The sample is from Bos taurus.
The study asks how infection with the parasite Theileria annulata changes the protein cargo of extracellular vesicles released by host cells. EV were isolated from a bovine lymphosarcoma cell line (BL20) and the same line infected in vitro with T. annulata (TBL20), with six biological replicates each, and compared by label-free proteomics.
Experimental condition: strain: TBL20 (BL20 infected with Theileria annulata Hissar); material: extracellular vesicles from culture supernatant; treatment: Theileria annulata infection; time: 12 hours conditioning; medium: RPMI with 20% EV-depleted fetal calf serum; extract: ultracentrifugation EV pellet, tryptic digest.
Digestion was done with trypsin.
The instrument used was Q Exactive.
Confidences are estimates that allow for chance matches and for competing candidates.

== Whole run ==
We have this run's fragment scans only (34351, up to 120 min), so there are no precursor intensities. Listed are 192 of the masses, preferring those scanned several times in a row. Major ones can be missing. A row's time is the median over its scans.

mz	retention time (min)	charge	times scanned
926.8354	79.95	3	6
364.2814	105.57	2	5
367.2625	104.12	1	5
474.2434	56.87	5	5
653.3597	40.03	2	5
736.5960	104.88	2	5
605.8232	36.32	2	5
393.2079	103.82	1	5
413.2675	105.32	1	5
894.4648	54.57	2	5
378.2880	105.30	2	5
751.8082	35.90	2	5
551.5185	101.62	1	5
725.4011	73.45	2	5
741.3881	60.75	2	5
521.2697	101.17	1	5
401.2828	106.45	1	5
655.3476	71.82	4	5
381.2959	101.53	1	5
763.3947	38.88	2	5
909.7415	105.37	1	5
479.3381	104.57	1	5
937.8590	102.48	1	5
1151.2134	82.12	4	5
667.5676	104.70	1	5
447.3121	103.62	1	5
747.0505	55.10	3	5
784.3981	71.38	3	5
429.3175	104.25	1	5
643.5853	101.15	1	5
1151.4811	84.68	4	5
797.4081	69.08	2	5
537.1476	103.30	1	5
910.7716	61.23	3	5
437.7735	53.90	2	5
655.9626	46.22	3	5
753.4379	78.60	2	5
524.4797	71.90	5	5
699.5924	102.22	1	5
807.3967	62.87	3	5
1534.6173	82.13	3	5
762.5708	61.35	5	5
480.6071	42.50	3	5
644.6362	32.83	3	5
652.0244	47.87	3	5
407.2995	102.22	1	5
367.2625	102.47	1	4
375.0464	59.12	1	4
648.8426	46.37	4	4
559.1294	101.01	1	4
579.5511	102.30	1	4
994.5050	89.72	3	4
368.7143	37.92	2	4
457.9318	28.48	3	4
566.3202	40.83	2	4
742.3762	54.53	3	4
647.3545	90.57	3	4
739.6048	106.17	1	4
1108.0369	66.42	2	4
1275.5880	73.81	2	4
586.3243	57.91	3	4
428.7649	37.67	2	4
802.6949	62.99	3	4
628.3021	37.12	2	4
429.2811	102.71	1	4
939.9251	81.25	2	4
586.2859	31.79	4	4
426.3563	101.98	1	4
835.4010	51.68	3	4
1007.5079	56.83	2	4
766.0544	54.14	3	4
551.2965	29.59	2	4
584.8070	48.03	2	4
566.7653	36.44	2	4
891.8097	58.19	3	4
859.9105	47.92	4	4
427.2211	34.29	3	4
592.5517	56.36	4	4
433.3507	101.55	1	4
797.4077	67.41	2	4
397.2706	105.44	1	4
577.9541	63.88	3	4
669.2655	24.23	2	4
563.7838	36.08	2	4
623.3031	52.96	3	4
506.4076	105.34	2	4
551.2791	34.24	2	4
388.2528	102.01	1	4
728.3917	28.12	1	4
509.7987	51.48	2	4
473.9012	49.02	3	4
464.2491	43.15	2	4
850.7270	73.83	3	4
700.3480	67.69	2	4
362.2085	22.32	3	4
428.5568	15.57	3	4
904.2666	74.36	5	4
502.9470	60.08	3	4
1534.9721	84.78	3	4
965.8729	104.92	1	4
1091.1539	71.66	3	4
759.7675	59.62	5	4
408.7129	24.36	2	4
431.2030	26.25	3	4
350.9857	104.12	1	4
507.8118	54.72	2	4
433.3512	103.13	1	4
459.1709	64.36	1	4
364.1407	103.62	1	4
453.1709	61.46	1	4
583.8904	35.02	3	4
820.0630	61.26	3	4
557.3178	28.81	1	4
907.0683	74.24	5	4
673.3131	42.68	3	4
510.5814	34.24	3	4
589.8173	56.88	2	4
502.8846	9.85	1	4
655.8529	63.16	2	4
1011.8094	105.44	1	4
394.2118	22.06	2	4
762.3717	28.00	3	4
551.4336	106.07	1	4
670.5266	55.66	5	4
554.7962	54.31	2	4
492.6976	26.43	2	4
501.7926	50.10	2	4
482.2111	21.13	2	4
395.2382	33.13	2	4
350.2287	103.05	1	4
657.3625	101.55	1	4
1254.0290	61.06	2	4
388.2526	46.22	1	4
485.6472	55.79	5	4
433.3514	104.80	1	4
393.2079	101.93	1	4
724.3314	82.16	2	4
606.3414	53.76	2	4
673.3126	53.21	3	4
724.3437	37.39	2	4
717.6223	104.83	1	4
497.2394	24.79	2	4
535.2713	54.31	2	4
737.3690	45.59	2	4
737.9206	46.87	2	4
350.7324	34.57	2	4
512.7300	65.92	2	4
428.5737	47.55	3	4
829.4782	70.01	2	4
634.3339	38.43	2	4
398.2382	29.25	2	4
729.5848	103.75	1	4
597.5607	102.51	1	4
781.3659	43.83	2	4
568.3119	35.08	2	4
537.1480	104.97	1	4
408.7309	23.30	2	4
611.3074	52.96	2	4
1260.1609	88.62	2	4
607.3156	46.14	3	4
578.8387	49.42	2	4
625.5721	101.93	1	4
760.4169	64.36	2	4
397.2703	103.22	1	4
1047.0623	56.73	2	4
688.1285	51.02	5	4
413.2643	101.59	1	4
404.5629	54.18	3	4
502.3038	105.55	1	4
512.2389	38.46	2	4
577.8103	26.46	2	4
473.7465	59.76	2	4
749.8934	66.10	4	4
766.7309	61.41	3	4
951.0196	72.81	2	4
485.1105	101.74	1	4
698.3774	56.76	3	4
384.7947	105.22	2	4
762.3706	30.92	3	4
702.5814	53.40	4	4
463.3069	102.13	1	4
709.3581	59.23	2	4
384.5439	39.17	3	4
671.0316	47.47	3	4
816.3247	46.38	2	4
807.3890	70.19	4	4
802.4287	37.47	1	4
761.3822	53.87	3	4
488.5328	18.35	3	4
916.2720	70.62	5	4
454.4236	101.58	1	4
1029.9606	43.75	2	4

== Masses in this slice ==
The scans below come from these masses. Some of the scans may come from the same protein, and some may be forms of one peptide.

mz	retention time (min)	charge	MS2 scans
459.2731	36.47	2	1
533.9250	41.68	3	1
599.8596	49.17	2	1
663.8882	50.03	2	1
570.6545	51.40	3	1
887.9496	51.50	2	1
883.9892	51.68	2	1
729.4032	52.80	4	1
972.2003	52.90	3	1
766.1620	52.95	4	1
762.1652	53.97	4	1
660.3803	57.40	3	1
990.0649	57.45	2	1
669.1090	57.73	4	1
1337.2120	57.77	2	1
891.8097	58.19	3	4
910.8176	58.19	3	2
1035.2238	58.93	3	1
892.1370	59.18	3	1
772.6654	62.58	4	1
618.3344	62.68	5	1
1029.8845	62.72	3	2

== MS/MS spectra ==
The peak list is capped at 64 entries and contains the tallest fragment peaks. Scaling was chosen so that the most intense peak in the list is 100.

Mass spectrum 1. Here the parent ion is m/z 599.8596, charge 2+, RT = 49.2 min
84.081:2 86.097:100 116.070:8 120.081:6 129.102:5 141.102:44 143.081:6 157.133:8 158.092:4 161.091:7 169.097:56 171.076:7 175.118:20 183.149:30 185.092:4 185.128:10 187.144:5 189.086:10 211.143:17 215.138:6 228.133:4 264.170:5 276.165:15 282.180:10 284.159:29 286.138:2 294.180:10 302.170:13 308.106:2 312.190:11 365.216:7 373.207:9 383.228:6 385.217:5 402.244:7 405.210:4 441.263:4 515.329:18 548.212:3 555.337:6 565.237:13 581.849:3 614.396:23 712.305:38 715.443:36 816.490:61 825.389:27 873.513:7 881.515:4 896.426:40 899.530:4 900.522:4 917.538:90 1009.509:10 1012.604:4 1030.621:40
Interpreted peaks:
* 175.12 = y1 +R
* 402.24 = y3 +NI
* 515.33 = y4 +I
* 614.40 = y5 +V
* 715.44 = y6 +T
* 816.49 = y7 +T
* 917.54 = y8 +T
* 1030.62 = y9 +L
* 169.10 = b2 +AP
* 282.18 = b3 +L
* 383.23 = b4 +T
* 158.09 = y1-NH3
* 385.22 = y3-NH3
* 899.53 = y8-H2O
* 1012.60 = y9-H2O
* 555.34 = y10-H2O 2+
* 264.17 = b3-H2O
* 365.22 = b4-H2O
* 141.10 = a2
* 183.15 = internal PL-CO
* 187.14 = internal LT-CO
* 211.14 = internal PL
* 215.14 = internal LT
* 228.13 = internal IN
* 284.16 = internal TTV-H2O
* 294.18 = internal PLT-H2O
* 302.17 = internal TTV
* 312.19 = internal PLT
* 86.10 = immonium L/I
Peptide call: APLTTTVINIR
Assignment confidence: firm
Also possible: n/a

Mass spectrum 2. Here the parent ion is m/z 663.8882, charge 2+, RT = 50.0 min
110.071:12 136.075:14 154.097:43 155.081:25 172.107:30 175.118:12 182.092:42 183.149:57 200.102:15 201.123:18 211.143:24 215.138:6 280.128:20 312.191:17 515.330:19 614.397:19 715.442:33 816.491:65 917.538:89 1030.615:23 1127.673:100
Against scan 1, this peptide measures about 128.06 Da heavier. Shared peaks include scan 1's y1, y4, y5, y6, y7, y8 and y9.
Interpreted peaks:
* 175.12 = y1 +R
* 515.33 = y4 +INI
* 614.40 = y5 +V
* 715.44 = y6 +T
* 816.49 = y7 +T
* 917.54 = y8 +T
* 1030.62 = y9 +L
* 1127.67 = y10 +P
* 200.10 = b2 +QA
* 182.09 = b2-H2O
* 280.13 = b3-NH3
* 172.11 = a2
* 183.15 = internal PL-CO
* 201.12 = internal TV
* 211.14 = internal PL
* 215.14 = internal LT
* 312.19 = internal PLT
Peptide call: QAPLTTTVINIR
Assignment confidence: firm
Also possible: n/a

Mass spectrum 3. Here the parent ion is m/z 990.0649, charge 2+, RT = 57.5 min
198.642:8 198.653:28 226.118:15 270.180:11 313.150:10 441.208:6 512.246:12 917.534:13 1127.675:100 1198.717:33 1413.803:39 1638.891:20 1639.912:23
Interpreted peaks:
* 917.53 = y8
* 1127.68 = y10 +PL
* 1198.72 = y11 +A
* 1413.80 = y13 +SQ
* 1638.89 = y15 +PQ
* 270.18 = b3 +VLG
* 226.12 = internal PQ
* 313.15 = internal PQS
* 441.21 = internal PQSQ
* 512.25 = internal PQSQA
Peptide call: VLGAPQSQAPLTTTVINIR
Assignment confidence: good
Also possible: n/a

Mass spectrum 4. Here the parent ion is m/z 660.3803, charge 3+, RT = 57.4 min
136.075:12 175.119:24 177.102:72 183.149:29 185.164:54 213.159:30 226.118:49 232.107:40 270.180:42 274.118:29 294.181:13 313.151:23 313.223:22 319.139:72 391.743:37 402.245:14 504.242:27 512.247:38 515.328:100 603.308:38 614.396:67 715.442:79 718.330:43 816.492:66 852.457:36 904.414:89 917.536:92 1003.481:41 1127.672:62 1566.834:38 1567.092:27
The same neutral mass as scan 3, in a different charge state and at about the same time. Shared peaks include scan 3's b3, y8 and y10.
Interpreted peaks:
* 175.12 = y1 +R
* 402.25 = y3 +NI
* 515.33 = y4 +I
* 614.40 = y5 +V
* 715.44 = y6 +T
* 816.49 = y7 +T
* 917.54 = y8 +T
* 1127.67 = y10 +PL
* 213.16 = b2 +VL
* 270.18 = b3 +G
* 852.46 = b9
* 185.16 = a2
* 226.12 = internal PQ
* 313.15 = internal PQS
* 512.25 = internal PQSQA
Peptide call: VLGAPQSQAPLTTTVINIR
Assignment confidence: firm
Also possible: n/a

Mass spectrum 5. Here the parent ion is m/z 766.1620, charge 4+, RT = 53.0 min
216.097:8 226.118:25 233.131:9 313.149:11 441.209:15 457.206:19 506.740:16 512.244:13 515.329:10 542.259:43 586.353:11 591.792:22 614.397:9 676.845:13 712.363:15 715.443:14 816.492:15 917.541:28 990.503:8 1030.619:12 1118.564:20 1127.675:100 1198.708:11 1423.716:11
Relative to scan 4, the neutral mass is about 1082.50 Da heavier. Recurring here: scan 4's y4, y5, y6, y7, y8 and y10.
Interpreted peaks:
* 515.33 = y4
* 614.40 = y5 +V
* 715.44 = y6 +T
* 816.49 = y7 +T
* 917.54 = y8 +T
* 1030.62 = y9 +L
* 1127.68 = y10 +P
* 1198.71 = y11 +A
* 457.21 = b7 2+
* 506.74 = b8 2+ +V
* 542.26 = b9 2+ +A
* 591.79 = b10 2+ +V
* 676.85 = b12 2+ +LG
* 1423.72 = b13 +A
* 712.36 = b13 2+
* 233.13 = a2
* 216.10 = internal QS
* 226.12 = internal PQ
* 313.15 = internal PQS
* 441.21 = internal PQSQ
* 512.24 = internal PQSQA
Peptide call: M(+15.99)IKEEHEVAVLGAPQSQAPLTTTVINIR
Assignment confidence: good
Also possible: n/a

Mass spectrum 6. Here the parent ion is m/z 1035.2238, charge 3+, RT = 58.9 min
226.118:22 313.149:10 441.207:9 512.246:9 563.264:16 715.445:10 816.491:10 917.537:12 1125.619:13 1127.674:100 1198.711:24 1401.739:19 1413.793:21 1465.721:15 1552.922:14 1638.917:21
Against scan 5, the neutral mass is about 42.03 Da heavier. Shared peaks include that scan's y6, y7, y8, y10 and y11. Shifted by that mass, divided by the ion's charge: that scan's b9 2+ to 563.26, b13 to 1465.72.
Interpreted peaks:
* 715.45 = y6
* 816.49 = y7 +T
* 917.54 = y8 +T
* 1127.67 = y10 +PL
* 1198.71 = y11 +A
* 1413.79 = y13 +SQ
* 1638.92 = y15 +PQ
* 563.26 = b9 2+
* 1465.72 = b13
* 1401.74 = b13-CH4SO
* 226.12 = internal PQ
* 313.15 = internal PQS
* 441.21 = internal PQSQ
* 512.25 = internal PQSQA
Peptide call: (+42.01)-M(+15.99)IKEEHEVAVLGAPQSQAPLTTTVINIR
Assignment confidence: good
Also possible: n/a

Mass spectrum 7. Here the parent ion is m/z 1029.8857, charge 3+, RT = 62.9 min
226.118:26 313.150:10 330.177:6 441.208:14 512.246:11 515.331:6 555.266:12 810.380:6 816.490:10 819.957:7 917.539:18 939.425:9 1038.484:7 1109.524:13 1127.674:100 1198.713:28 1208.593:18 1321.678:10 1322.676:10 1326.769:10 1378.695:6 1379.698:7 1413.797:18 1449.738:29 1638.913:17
Compared with scan 6, the neutral mass is about 16.01 Da lighter. Recurring here: scan 6's y7, y8, y10, y11, y13 and y15. Moved by the same mass, divided by the ion's charge: that scan's b9 2+ to 555.27, b13 to 1449.74.
Interpreted peaks:
* 515.33 = y4
* 816.49 = y7 +TTV
* 917.54 = y8 +T
* 1127.67 = y10 +PL
* 1198.71 = y11 +A
* 1326.77 = y12 +Q
* 1413.80 = y13 +S
* 1638.91 = y15 +PQ
* 819.96 = y15 2+
* 810.38 = b6
* 939.43 = b7 +E
* 1038.48 = b8 +V
* 1109.52 = b9 +A
* 555.27 = b9 2+
* 1208.59 = b10 +V
* 1321.68 = b11 +L
* 1378.70 = b12 +G
* 1449.74 = b13 +A
* 226.12 = internal PQ
* 313.15 = internal PQS
* 441.21 = internal PQSQ
* 512.25 = internal PQSQA
* 1322.68 = b11 13C
* 1379.70 = b12 13C
Peptide call: (+42.01)-MIKEEHEVAVLGAPQSQAPLTTTVINIR
Assignment confidence: fair
Also possible: MIK(+42.01)EEHEVAVLGAPQSQAPLTTTVINIR (speculative)
Same sequence; the site is what is uncertain.

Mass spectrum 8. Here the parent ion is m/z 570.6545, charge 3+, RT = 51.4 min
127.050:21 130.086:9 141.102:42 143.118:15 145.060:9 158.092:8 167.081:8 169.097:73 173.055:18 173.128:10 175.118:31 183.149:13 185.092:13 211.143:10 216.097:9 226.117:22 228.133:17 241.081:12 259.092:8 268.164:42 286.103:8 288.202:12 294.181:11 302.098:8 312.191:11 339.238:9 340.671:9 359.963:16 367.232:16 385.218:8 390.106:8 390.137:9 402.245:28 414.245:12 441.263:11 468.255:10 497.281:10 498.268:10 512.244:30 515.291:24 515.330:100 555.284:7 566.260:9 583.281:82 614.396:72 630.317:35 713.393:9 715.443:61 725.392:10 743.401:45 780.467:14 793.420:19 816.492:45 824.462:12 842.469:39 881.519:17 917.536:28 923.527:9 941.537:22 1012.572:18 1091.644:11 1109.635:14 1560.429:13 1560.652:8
Relative to scan 4, the neutral mass is about 269.18 Da lighter. The peaks in common include scan 4's y1, y3, y4, y5, y6, y7 and y8. Moved by the same mass: scan 4's b9 to 583.28 (b6 here).
Interpreted peaks:
* 175.12 = y1 +R
* 288.20 = y2 +I
* 402.25 = y3 +N
* 515.33 = y4 +I
* 614.40 = y5 +V
* 715.44 = y6 +T
* 816.49 = y7 +T
* 917.54 = y8 +T
* 169.10 = b2 +AP
* 512.24 = b5 +QSQ
* 583.28 = b6 +A
* 793.42 = b8 +PL
* 158.09 = y1-NH3
* 385.22 = y3-NH3
* 566.26 = b6-NH3
* 141.10 = a2
* 555.28 = a6
* 183.15 = internal PL-CO
* 211.14 = internal PL
* 216.10 = internal QS
* 226.12 = internal PQ
* 228.13 = internal IN
* 294.18 = internal PLT-H2O
* 312.19 = internal PLT
Peptide call: APQSQAPLTTTVINIR
Assignment confidence: firm
Also possible: n/a

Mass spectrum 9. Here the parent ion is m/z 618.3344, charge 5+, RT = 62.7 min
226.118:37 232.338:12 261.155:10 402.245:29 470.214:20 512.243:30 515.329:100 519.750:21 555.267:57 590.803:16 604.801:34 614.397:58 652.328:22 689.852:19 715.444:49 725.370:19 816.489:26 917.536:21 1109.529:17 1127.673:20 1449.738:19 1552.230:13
Relative to scan 6, this peptide measures about 16.01 Da lighter. Shared peaks include that scan's y6, y7, y8 and y10. Shifted by that mass, divided by the ion's charge: that scan's b9 2+ to 555.27, b13 to 1449.74.
Interpreted peaks:
* 402.25 = y3 +NIR
* 515.33 = y4 +I
* 614.40 = y5 +V
* 715.44 = y6 +T
* 816.49 = y7 +T
* 917.54 = y8 +T
* 1127.67 = y10 +PL
* 470.21 = b7 2+
* 519.75 = b8 2+ +V
* 1109.53 = b9 +A
* 555.27 = b9 2+
* 604.80 = b10 2+ +V
* 689.85 = b12 2+ +LG
* 1449.74 = b13 +A
* 725.37 = b13 2+
* 226.12 = internal PQ
* 512.24 = internal PQSQA
Peptide call: (+42.01)-MIKEEHEVAVLGAPQSQAPLTTTVINIR
Assignment confidence: good
Also possible: n/a

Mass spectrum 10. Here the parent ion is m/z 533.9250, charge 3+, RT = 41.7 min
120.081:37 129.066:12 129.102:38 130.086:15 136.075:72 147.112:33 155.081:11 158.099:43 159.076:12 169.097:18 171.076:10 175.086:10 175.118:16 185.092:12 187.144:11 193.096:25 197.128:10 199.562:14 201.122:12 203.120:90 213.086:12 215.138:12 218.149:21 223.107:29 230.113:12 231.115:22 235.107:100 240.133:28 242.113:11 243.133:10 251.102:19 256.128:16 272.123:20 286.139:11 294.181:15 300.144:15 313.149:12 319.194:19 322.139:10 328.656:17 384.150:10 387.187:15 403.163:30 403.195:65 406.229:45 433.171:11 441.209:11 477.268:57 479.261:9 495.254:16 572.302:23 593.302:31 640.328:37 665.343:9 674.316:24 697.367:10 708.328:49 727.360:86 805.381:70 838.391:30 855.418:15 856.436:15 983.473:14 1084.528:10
Interpreted peaks:
* 147.11 = y1 +K
* 218.15 = y2 +A
* 319.19 = y3 +T
* 406.23 = y4 +S
* 477.27 = y5 +A
* 640.33 = y6 +Y
* 727.36 = y7 +S
* 855.42 = y8 +Q
* 983.47 = y10 +GA
* 1084.53 = y11 +T
* 231.12 = b2 +MV
* 403.16 = b4 +GD
* 674.32 = b7 +ITG
* 129.10 = y1-H2O
* 130.09 = y1-NH3
* 201.12 = y2-NH3
* 838.39 = y8-NH3
* 203.12 = a2
* 230.11 = internal TGA
* 272.12 = internal VGD
* 286.14 = internal GDI
* 322.14 = internal SYA
* 387.19 = internal GDIT
* 136.08 = immonium Y
Peptide call: MVGDITGAQSYASTAK
Assignment confidence: firm
Also possible: n/a

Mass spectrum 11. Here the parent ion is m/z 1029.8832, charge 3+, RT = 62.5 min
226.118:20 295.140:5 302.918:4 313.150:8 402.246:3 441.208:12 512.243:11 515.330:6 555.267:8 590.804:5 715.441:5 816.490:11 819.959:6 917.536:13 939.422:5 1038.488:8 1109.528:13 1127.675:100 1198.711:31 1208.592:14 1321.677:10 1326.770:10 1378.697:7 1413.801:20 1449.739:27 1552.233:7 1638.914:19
The same neutral mass as scan 9, in a different charge state and at about the same time. Shared peaks include that scan's b9 2+, b13, y3, y4, y6, y7, y8 and y10.
Interpreted peaks:
* 402.25 = y3 +NIR
* 515.33 = y4 +I
* 715.44 = y6 +TV
* 816.49 = y7 +T
* 917.54 = y8 +T
* 1127.68 = y10 +PL
* 1198.71 = y11 +A
* 1326.77 = y12 +Q
* 1413.80 = y13 +S
* 1638.91 = y15 +PQ
* 819.96 = y15 2+
* 939.42 = b7
* 1038.49 = b8 +V
* 1109.53 = b9 +A
* 555.27 = b9 2+
* 1208.59 = b10 +V
* 1321.68 = b11 +L
* 1378.70 = b12 +G
* 1449.74 = b13 +A
* 226.12 = internal PQ
* 295.14 = internal PQS-H2O
* 313.15 = internal PQS
* 441.21 = internal PQSQ
* 512.24 = internal PQSQA
Peptide call: (+42.01)-MIKEEHEVAVLGAPQSQAPLTTTVINIR
Assignment confidence: fair
Also possible: MIK(+42.01)EEHEVAVLGAPQSQAPLTTTVINIR (speculative)
Same sequence; the site is what is uncertain.

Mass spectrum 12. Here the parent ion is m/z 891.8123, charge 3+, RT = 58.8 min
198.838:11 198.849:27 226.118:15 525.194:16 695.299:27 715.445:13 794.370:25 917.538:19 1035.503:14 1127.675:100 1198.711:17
Compared with scan 4, the neutral mass is about 694.30 Da heavier. Recurring here: that scan's y6, y8 and y10.
Interpreted peaks:
* 715.45 = y6
* 917.54 = y8 +TT
* 1127.68 = y10 +PL
* 1198.71 = y11 +A
* 525.19 = b4
* 695.30 = b6 +VA
* 794.37 = b7 +V
* 1035.50 = b10 +LGA
* 226.12 = internal PQ
Peptide call: EEHEVAVLGAPQSQAPLTTTVINIR
Assignment confidence: good
Also possible: n/a

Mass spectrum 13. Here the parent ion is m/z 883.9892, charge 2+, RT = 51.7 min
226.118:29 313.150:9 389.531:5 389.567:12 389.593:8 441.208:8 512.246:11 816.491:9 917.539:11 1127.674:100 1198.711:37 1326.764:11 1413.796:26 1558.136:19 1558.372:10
Relative to scan 8, the neutral mass is about 57.02 Da heavier. Recurring here: that scan's y7 and y8. Shifted by that mass: that scan's b2 to 226.12 (b3 here).
Interpreted peaks:
* 816.49 = y7
* 917.54 = y8 +T
* 1127.67 = y10 +PL
* 1198.71 = y11 +A
* 1326.76 = y12 +Q
* 1413.80 = y13 +S
* 226.12 = b3 +GAP
* 441.21 = b5 +QS
* 313.15 = internal PQS
* 512.25 = internal PQSQA
Peptide call: GAPQSQAPLTTTVINIR
Assignment confidence: good
Also possible: n/a

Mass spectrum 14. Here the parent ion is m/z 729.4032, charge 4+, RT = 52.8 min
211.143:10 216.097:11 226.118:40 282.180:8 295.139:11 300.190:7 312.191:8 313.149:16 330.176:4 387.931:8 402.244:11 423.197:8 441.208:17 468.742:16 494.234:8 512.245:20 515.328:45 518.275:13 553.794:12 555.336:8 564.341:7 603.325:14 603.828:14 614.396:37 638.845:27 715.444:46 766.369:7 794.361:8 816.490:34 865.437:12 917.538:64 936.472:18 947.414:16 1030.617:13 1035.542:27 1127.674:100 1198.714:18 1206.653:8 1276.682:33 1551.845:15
Interpreted peaks:
* 402.24 = y3 +NIR
* 515.33 = y4 +I
* 614.40 = y5 +V
* 715.44 = y6 +T
* 816.49 = y7 +T
* 917.54 = y8 +T
* 1030.62 = y9 +L
* 1127.67 = y10 +P
* 564.34 = y10 2+
* 1198.71 = y11 +A
* 766.37 = b6
* 865.44 = b7 +V
* 936.47 = b8 +A
* 468.74 = b8 2+
* 1035.54 = b9 +V
* 518.28 = b9 2+
* 603.33 = b11 2+ +LG
* 1276.68 = b12 +A
* 638.85 = b12 2+
* 555.34 = y10-H2O 2+
* 211.14 = internal PL
* 216.10 = internal QS
* 226.12 = internal PQ
* 282.18 = internal APL
* 295.14 = internal PQS-H2O
* 312.19 = internal PLT
* 313.15 = internal PQS
* 441.21 = internal PQSQ
* 512.25 = internal PQSQA
* 603.83 = b11 2+ 13C
Peptide call: IKEEHEVAVLGAPQSQAPLTTTVINIR
Assignment confidence: tentative
Also possible: LKEEHEVAVLGAPQSQAPLTTTVINIR (tentative)
The I/L forms fit the peaks equally well.

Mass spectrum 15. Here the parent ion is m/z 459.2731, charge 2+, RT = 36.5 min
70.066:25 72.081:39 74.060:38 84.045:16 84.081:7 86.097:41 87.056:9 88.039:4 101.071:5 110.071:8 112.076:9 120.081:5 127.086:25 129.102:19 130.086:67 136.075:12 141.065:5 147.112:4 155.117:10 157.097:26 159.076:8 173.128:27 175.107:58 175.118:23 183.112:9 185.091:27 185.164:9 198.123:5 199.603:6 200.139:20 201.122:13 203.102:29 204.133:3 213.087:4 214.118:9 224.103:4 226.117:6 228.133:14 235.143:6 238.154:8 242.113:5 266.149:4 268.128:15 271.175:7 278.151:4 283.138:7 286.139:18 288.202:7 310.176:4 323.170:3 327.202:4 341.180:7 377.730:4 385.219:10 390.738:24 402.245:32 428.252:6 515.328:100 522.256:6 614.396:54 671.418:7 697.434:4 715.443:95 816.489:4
Relative to scan 1, the neutral mass is about 281.17 Da lighter. The peaks in common include scan 1's y1, y3, y4, y5, y6 and y7.
Interpreted peaks:
* 175.12 = y1 +R
* 288.20 = y2 +I
* 402.25 = y3 +N
* 515.33 = y4 +I
* 614.40 = y5 +V
* 715.44 = y6 +T
* 816.49 = y7 +T
* 203.10 = b2 +TT
* 271.18 = y2-NH3
* 385.22 = y3-NH3
* 697.43 = y6-H2O
* 185.09 = b2-H2O
* 286.14 = b3-H2O
* 74.06 = a1
* 175.11 = a2
* 173.13 = internal TV-CO
* 183.11 = internal TV-H2O
* 200.14 = internal IN-CO
* 201.12 = internal TV
* 228.13 = internal IN
* 327.20 = internal VIN
* 428.25 = internal TVIN
* 72.08 = immonium V
* 86.10 = immonium L/I
* 87.06 = immonium N
Peptide call: TTTVINIR
Assignment confidence: firm
Also possible: n/a

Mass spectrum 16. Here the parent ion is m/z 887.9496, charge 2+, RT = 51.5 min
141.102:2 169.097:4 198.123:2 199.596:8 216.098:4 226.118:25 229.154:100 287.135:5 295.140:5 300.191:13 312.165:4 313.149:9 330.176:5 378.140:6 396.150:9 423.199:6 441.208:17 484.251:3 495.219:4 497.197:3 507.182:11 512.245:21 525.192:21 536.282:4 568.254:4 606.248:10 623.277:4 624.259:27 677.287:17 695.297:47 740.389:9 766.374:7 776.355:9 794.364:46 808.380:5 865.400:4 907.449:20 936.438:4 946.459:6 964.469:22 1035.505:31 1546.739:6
Compared with scan 12, the neutral mass is about 898.53 Da lighter. Recurring here: scan 12's b4, b6, b7 and b10.
Interpreted peaks:
* 229.15 = y2 +PL
* 300.19 = y3 +A
* 740.39 = y7
* 396.15 = b3 +EEH
* 525.19 = b4 +E
* 624.26 = b5 +V
* 695.30 = b6 +A
* 794.36 = b7 +V
* 907.45 = b8 +L
* 964.47 = b9 +G
* 1035.51 = b10 +A
* 1546.74 = b15
* 378.14 = b3-H2O
* 507.18 = b4-H2O
* 606.25 = b5-H2O
* 677.29 = b6-H2O
* 776.36 = b7-H2O
* 946.46 = b9-H2O
* 497.20 = a4
* 766.37 = a7
* 141.10 = internal AP-CO
* 169.10 = internal AP
* 198.12 = internal PQ-CO
* 216.10 = internal QS
* 226.12 = internal PQ
* 287.14 = internal SQA
* 295.14 = internal PQS-H2O
* 313.15 = internal PQS
* 441.21 = internal PQSQ
* 495.22 = internal EHEV
* 512.25 = internal PQSQA
Peptide call: EEHEVAVLGAPQSQAPL
Assignment confidence: firm
Also possible: n/a

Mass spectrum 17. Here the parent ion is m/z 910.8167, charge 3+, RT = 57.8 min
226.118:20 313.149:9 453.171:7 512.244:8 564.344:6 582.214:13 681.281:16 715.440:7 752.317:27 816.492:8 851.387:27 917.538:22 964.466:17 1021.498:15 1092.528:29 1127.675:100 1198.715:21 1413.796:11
Against scan 12, the neutral mass is about 57.01 Da heavier. Shared peaks include that scan's y6, y8, y10 and y11. Moved by the same mass: scan 12's b4 to 582.21, b6 to 752.32, b7 to 851.39, b10 to 1092.53.
Interpreted peaks:
* 715.44 = y6
* 816.49 = y7 +T
* 917.54 = y8 +T
* 1127.68 = y10 +PL
* 564.34 = y10 2+
* 1198.72 = y11 +A
* 1413.80 = y13 +SQ
* 453.17 = b3 +(+57.02)-EEH
* 582.21 = b4 +E
* 681.28 = b5 +V
* 752.32 = b6 +A
* 851.39 = b7 +V
* 964.47 = b8 +L
* 1021.50 = b9 +G
* 1092.53 = b10 +A
* 226.12 = internal PQ
* 313.15 = internal PQS
* 512.24 = internal PQSQA
Peptide call: (+57.02)-EEHEVAVLGAPQSQAPLTTTVINIR
Assignment confidence: fair
Also possible: n/a

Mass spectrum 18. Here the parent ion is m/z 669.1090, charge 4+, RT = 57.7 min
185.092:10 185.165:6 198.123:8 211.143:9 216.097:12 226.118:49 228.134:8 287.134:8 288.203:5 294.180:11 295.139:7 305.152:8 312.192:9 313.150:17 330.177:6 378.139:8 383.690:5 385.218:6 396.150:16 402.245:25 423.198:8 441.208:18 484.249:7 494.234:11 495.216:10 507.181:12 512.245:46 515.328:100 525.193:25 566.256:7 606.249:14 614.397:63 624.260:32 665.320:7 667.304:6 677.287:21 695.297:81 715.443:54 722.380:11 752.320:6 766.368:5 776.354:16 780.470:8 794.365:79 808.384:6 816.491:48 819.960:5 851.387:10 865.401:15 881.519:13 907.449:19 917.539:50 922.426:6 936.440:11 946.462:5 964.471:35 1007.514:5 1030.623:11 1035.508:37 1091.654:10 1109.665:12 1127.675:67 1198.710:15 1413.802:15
Same neutral mass as scan 12, in a different charge state. Shared peaks include scan 12's b4, b6, b7, b10, y6, y8, y10 and y11.
Interpreted peaks:
* 288.20 = y2 +IR
* 402.25 = y3 +N
* 515.33 = y4 +I
* 614.40 = y5 +V
* 715.44 = y6 +T
* 816.49 = y7 +T
* 917.54 = y8 +T
* 1030.62 = y9 +L
* 1127.68 = y10 +P
* 1198.71 = y11 +A
* 1413.80 = y13 +SQ
* 819.96 = y15 2+ +PQ
* 396.15 = b3 +EEH
* 525.19 = b4 +E
* 624.26 = b5 +V
* 695.30 = b6 +A
* 794.37 = b7 +V
* 907.45 = b8 +L
* 964.47 = b9 +G
* 1035.51 = b10 +A
* 385.22 = y3-NH3
* 1109.67 = y10-H2O
* 378.14 = b3-H2O
* 507.18 = b4-H2O
* 606.25 = b5-H2O
* 677.29 = b6-H2O
* 776.35 = b7-H2O
* 946.46 = b9-H2O
* 665.32 = b13-H2O 2+
* 667.30 = a6
* 766.37 = a7
* 1007.51 = a10
* 198.12 = internal PQ-CO
* 211.14 = internal PL
* 216.10 = internal QS
* 226.12 = internal PQ
* 228.13 = internal IN
* 287.13 = internal SQA
* 294.18 = internal PLT-H2O
* 295.14 = internal PQS-H2O
* 312.19 = internal PLT
* 313.15 = internal PQS
* 441.21 = internal PQSQ
* 495.22 = internal EHEV
* 512.25 = internal PQSQA
Peptide call: EEHEVAVLGAPQSQAPLTTTVINIR
Assignment confidence: firm
Also possible: n/a

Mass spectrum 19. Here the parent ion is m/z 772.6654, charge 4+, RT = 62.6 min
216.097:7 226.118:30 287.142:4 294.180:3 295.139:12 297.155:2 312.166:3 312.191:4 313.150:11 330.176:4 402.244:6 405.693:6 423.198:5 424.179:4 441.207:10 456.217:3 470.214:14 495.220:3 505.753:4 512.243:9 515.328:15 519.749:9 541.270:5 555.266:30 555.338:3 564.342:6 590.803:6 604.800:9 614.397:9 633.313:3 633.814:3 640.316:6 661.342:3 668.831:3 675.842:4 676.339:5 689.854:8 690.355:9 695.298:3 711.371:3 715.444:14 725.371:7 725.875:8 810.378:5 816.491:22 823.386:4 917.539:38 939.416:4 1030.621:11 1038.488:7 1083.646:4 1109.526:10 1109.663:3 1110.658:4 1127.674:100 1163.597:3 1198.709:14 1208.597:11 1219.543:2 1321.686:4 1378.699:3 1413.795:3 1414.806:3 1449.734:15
The same neutral mass as scan 9, at another charge and at about the same time. The peaks in common include that scan's b13 2+, y3, y4, y5, y6, y7, y8 and y10.
Interpreted peaks:
* 402.24 = y3 +NIR
* 515.33 = y4 +I
* 614.40 = y5 +V
* 715.44 = y6 +T
* 816.49 = y7 +T
* 917.54 = y8 +T
* 1030.62 = y9 +L
* 1127.67 = y10 +P
* 564.34 = y10 2+
* 1198.71 = y11 +A
* 1413.80 = y13 +SQ
* 287.14 = b2 +(+42.01)-MI
* 810.38 = b6
* 405.69 = b6 2+
* 939.42 = b7 +E
* 470.21 = b7 2+
* 1038.49 = b8 +V
* 519.75 = b8 2+
* 1109.53 = b9 +A
* 555.27 = b9 2+
* 1208.60 = b10 +V
* 604.80 = b10 2+
* 1321.69 = b11 +L
* 661.34 = b11 2+
* 1378.70 = b12 +G
* 689.85 = b12 2+
* 1449.73 = b13 +A
* 725.37 = b13 2+
* 1109.66 = y10-H2O
* 555.34 = y10-H2O 2+
* 216.10 = internal QS
* 226.12 = internal PQ
* 294.18 = internal PLT-H2O
* 295.14 = internal PQS-H2O
* 297.16 = internal APQ
* 312.19 = internal PLT
* 313.15 = internal PQS
* 441.21 = internal PQSQ
* 495.22 = internal EHEV
* 512.24 = internal PQSQA
* 690.36 = b12 2+ 13C
* 725.88 = b13 2+ 13C
* 1110.66 = y10-H2O 13C
* 1414.81 = y13 13C
Peptide call: (+42.01)-MIKEEHEVAVLGAPQSQAPLTTTVINIR
Assignment confidence: firm
Also possible: n/a

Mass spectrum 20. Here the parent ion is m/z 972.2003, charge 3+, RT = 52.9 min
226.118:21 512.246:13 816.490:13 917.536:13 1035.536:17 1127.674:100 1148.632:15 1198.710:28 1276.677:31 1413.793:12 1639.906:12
Interpreted peaks:
* 816.49 = y7
* 917.54 = y8 +T
* 1127.67 = y10 +PL
* 1198.71 = y11 +A
* 1413.79 = y13 +SQ
* 1035.54 = b9
* 1148.63 = b10 +L
* 1276.68 = b12 +GA
* 226.12 = internal PQ
* 512.25 = internal PQSQA
Peptide call: IKEEHEVAVLGAPQSQAPLTTTVINIR
Assignment confidence: tentative
Also possible: LKEEHEVAVLGAPQSQAPLTTTVINIR (tentative)
The I/L forms fit the peaks equally well.

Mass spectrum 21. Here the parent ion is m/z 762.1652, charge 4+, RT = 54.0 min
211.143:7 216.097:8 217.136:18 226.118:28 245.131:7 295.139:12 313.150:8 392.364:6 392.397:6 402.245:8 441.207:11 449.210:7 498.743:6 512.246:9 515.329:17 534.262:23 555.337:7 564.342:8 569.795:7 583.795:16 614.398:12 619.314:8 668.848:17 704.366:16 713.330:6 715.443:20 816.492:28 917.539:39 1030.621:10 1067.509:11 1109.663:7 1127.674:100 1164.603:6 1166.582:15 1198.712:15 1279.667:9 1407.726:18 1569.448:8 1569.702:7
Against scan 5, this peptide measures about 15.99 Da lighter. The peaks in common include that scan's y4, y5, y6, y7, y8, y9, y10 and y11. Moved by the same mass, divided by the ion's charge: scan 5's b7 2+ to 449.21, b8 2+ to 498.74, b9 2+ to 534.26, b10 2+ to 583.80, b12 2+ to 668.85.
Interpreted peaks:
* 402.25 = y3 +NIR
* 515.33 = y4 +I
* 614.40 = y5 +V
* 715.44 = y6 +T
* 816.49 = y7 +T
* 917.54 = y8 +T
* 1030.62 = y9 +L
* 1127.67 = y10 +P
* 564.34 = y10 2+
* 1198.71 = y11 +A
* 245.13 = b2 +MI
* 449.21 = b7 2+
* 498.74 = b8 2+ +V
* 1067.51 = b9 +A
* 534.26 = b9 2+
* 1166.58 = b10 +V
* 583.80 = b10 2+
* 1279.67 = b11 +L
* 668.85 = b12 2+ +G
* 1407.73 = b13 +A
* 704.37 = b13 2+
* 1109.66 = y10-H2O
* 555.34 = y10-H2O 2+
* 217.14 = a2
* 211.14 = internal PL
* 216.10 = internal QS
* 226.12 = internal PQ
* 295.14 = internal PQS-H2O
* 313.15 = internal PQS
* 441.21 = internal PQSQ
* 512.25 = internal PQSQA
Peptide call: MIKEEHEVAVLGAPQSQAPLTTTVINIR
Assignment confidence: firm
Also possible: n/a

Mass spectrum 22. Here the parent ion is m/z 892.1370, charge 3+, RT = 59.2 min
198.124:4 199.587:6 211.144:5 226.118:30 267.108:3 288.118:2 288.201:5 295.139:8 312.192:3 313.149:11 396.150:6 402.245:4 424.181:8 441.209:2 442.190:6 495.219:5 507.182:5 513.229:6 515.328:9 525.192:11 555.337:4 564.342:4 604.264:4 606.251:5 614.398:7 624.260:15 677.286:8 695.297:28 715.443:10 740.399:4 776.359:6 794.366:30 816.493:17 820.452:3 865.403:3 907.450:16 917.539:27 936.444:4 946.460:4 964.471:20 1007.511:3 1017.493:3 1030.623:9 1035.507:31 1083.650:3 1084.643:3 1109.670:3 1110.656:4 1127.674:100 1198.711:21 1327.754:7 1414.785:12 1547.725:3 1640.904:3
Against scan 12, this peptide measures about 0.97 Da heavier. The peaks in common include that scan's b4, b6, b7, b10, y6, y8, y10 and y11.
Interpreted peaks:
* 288.20 = y2 +IR
* 402.25 = y3 +N
* 515.33 = y4 +I
* 614.40 = y5 +V
* 715.44 = y6 +T
* 816.49 = y7 +T
* 917.54 = y8 +T
* 1030.62 = y9 +L
* 1127.67 = y10 +P
* 564.34 = y10 2+
* 1198.71 = y11 +A
* 1327.75 = y12 +Q(+0.98)
* 1414.79 = y13 +S
* 820.45 = y15 2+ +PQ
* 396.15 = b3 +EEH
* 525.19 = b4 +E
* 624.26 = b5 +V
* 695.30 = b6 +A
* 794.37 = b7 +V
* 907.45 = b8 +L
* 964.47 = b9 +G
* 1035.51 = b10 +A
* 1547.73 = b15
* 1109.67 = y10-H2O
* 1110.66 = y10-NH3
* 555.34 = y10-H2O 2+
* 507.18 = b4-H2O
* 606.25 = b5-H2O
* 677.29 = b6-H2O
* 776.36 = b7-H2O
* 946.46 = b9-H2O
* 1017.49 = b10-H2O
* 1007.51 = a10
* 198.12 = internal PQ-CO
* 211.14 = internal PL
* 226.12 = internal PQ
* 267.11 = internal EH
* 288.12 = internal SQ(+0.98)A
* 295.14 = internal PQS-H2O
* 312.19 = internal PLT
* 313.15 = internal PQS
* 442.19 = internal PQSQ(+0.98)
* 495.22 = internal EHEV
* 513.23 = internal PQSQ(+0.98)A
Peptide call: EEHEVAVLGAPQSQ(+0.98)APLTTTVINIR
Assignment confidence: good
Also possible: n/a

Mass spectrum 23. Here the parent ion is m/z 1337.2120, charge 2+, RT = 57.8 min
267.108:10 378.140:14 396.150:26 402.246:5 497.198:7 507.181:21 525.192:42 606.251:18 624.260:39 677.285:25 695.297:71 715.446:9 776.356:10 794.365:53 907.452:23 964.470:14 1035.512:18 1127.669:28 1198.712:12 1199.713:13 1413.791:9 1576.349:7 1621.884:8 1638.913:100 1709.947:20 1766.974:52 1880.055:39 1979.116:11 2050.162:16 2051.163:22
Same neutral mass as scan 18, in a different charge state and at about the same time. The peaks in common include scan 18's b8, b9, b10, y3, y6, y10, y11 and y13.
Interpreted peaks:
* 402.25 = y3 +NIR
* 715.45 = y6 +TVI
* 1127.67 = y10
* 1198.71 = y11 +A
* 1413.79 = y13 +SQ
* 1638.91 = y15 +PQ
* 1709.95 = y16 +A
* 1766.97 = y17 +G
* 1880.06 = y18 +L
* 1979.12 = y19 +V
* 2050.16 = y20 +A
* 396.15 = b3 +EEH
* 525.19 = b4 +E
* 624.26 = b5 +V
* 695.30 = b6 +A
* 794.37 = b7 +V
* 907.45 = b8 +L
* 964.47 = b9 +G
* 1035.51 = b10 +A
* 1621.88 = y15-NH3
* 378.14 = b3-H2O
* 507.18 = b4-H2O
* 606.25 = b5-H2O
* 677.29 = b6-H2O
* 776.36 = b7-H2O
* 497.20 = a4
* 267.11 = internal EH
* 1199.71 = y11 13C
* 2051.16 = y20 13C
Peptide call: EEHEVAVLGAPQSQAPLTTTVINIR
Assignment confidence: firm
Also possible: n/a

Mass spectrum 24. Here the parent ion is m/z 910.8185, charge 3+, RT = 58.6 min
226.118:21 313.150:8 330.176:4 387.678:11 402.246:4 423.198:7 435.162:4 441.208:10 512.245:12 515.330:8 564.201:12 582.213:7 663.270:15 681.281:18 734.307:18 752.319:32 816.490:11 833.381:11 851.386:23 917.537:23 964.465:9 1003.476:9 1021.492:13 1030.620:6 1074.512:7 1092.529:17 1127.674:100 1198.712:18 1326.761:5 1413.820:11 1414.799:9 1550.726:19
Relative to scan 12, the neutral mass is about 57.02 Da heavier. The peaks in common include scan 12's y8, y10 and y11. Shifted by that mass: scan 12's b4 to 582.21, b6 to 752.32, b7 to 851.39, b10 to 1092.53.
Interpreted peaks:
* 402.25 = y3 +NIR
* 515.33 = y4 +I
* 816.49 = y7 +TTV
* 917.54 = y8 +T
* 1030.62 = y9 +L
* 1127.67 = y10 +P
* 1198.71 = y11 +A
* 1326.76 = y12 +Q
* 582.21 = b4
* 681.28 = b5 +V
* 752.32 = b6 +A
* 851.39 = b7 +V
* 964.47 = b8 +L
* 1021.49 = b9 +G
* 1092.53 = b10 +A
* 435.16 = b3-H2O
* 564.20 = b4-H2O
* 663.27 = b5-H2O
* 734.31 = b6-H2O
* 833.38 = b7-H2O
* 1003.48 = b9-H2O
* 1074.51 = b10-H2O
* 226.12 = internal PQ
* 313.15 = internal PQS
* 441.21 = internal PQSQ
* 512.25 = internal PQSQA
Peptide call: (+57.02)-EEHEVAVLGAPQSQAPLTTTVINIR
Assignment confidence: fair
Also possible: n/a

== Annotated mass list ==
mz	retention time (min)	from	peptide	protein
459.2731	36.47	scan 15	TTTVINIR	Interferon-induced transmembrane protein 1 (A0A3Q1MA43)
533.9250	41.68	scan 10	MVGDITGAQSYASTAK	Interferon-induced transmembrane protein 1 (A0A3Q1MA43)
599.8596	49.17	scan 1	APLTTTVINIR	Interferon-induced transmembrane protein 1 (A0A3Q1MA43)
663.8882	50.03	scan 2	QAPLTTTVINIR	Interferon-induced transmembrane protein 1 (A0A3Q1MA43)
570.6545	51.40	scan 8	APQSQAPLTTTVINIR	Interferon-induced transmembrane protein 1 (A0A3Q1MA43)
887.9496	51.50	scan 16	EEHEVAVLGAPQSQAPL	Interferon-induced transmembrane protein 1 (A0A3Q1MA43)
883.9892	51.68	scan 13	GAPQSQAPLTTTVINIR	Interferon-induced transmembrane protein 1 (A0A3Q1MA43)
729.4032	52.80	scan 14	IKEEHEVAVLGAPQSQAPLTTTVINIR (I or L uncertain)	Interferon-induced transmembrane protein 1 (A0A3Q1MA43)
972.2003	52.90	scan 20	IKEEHEVAVLGAPQSQAPLTTTVINIR (I or L uncertain)	Interferon-induced transmembrane protein 1 (A0A3Q1MA43)
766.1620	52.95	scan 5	M(+15.99)IKEEHEVAVLGAPQSQAPLTTTVINIR	Interferon-induced transmembrane protein 1 (A0A3Q1MA43)
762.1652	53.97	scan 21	MIKEEHEVAVLGAPQSQAPLTTTVINIR	Interferon-induced transmembrane protein 1 (A0A3Q1MA43)
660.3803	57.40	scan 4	VLGAPQSQAPLTTTVINIR	Interferon-induced transmembrane protein 1 (A0A3Q1MA43)
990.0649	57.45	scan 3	VLGAPQSQAPLTTTVINIR	Interferon-induced transmembrane protein 1 (A0A3Q1MA43)
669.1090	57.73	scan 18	EEHEVAVLGAPQSQAPLTTTVINIR	Interferon-induced transmembrane protein 1 (A0A3Q1MA43)
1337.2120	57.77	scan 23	EEHEVAVLGAPQSQAPLTTTVINIR	Interferon-induced transmembrane protein 1 (A0A3Q1MA43)
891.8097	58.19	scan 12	EEHEVAVLGAPQSQAPLTTTVINIR	Interferon-induced transmembrane protein 1 (A0A3Q1MA43)
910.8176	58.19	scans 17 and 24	(+57.02)-EEHEVAVLGAPQSQAPLTTTVINIR (uncertain)	Interferon-induced transmembrane protein 1 (A0A3Q1MA43), if the peptide is right
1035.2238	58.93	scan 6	(+42.01)-M(+15.99)IKEEHEVAVLGAPQSQAPLTTTVINIR	Interferon-induced transmembrane protein 1 (A0A3Q1MA43)
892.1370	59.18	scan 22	EEHEVAVLGAPQSQ(+0.98)APLTTTVINIR	Interferon-induced transmembrane protein 1 (A0A3Q1MA43)
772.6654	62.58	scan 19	(+42.01)-MIKEEHEVAVLGAPQSQAPLTTTVINIR	Interferon-induced transmembrane protein 1 (A0A3Q1MA43)
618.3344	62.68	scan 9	(+42.01)-MIKEEHEVAVLGAPQSQAPLTTTVINIR	Interferon-induced transmembrane protein 1 (A0A3Q1MA43)
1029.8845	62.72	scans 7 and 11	(+42.01)-MIKEEHEVAVLGAPQSQAPLTTTVINIR (site uncertain)	Interferon-induced transmembrane protein 1 (A0A3Q1MA43)

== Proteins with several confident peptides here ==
- Scans 1, 2, 3, 4, 5, 6, 7, 8, 9, 10, 11, 12, 13, 14, 15, 16, 18, 19, 20, 21, 22 and 23: 11 peptides of Interferon-induced transmembrane protein 1 (A0A3Q1MA43). These scans cover residues 83-110 and 150-165 of its 206 residues. Scans 17 and 24 may belong here too.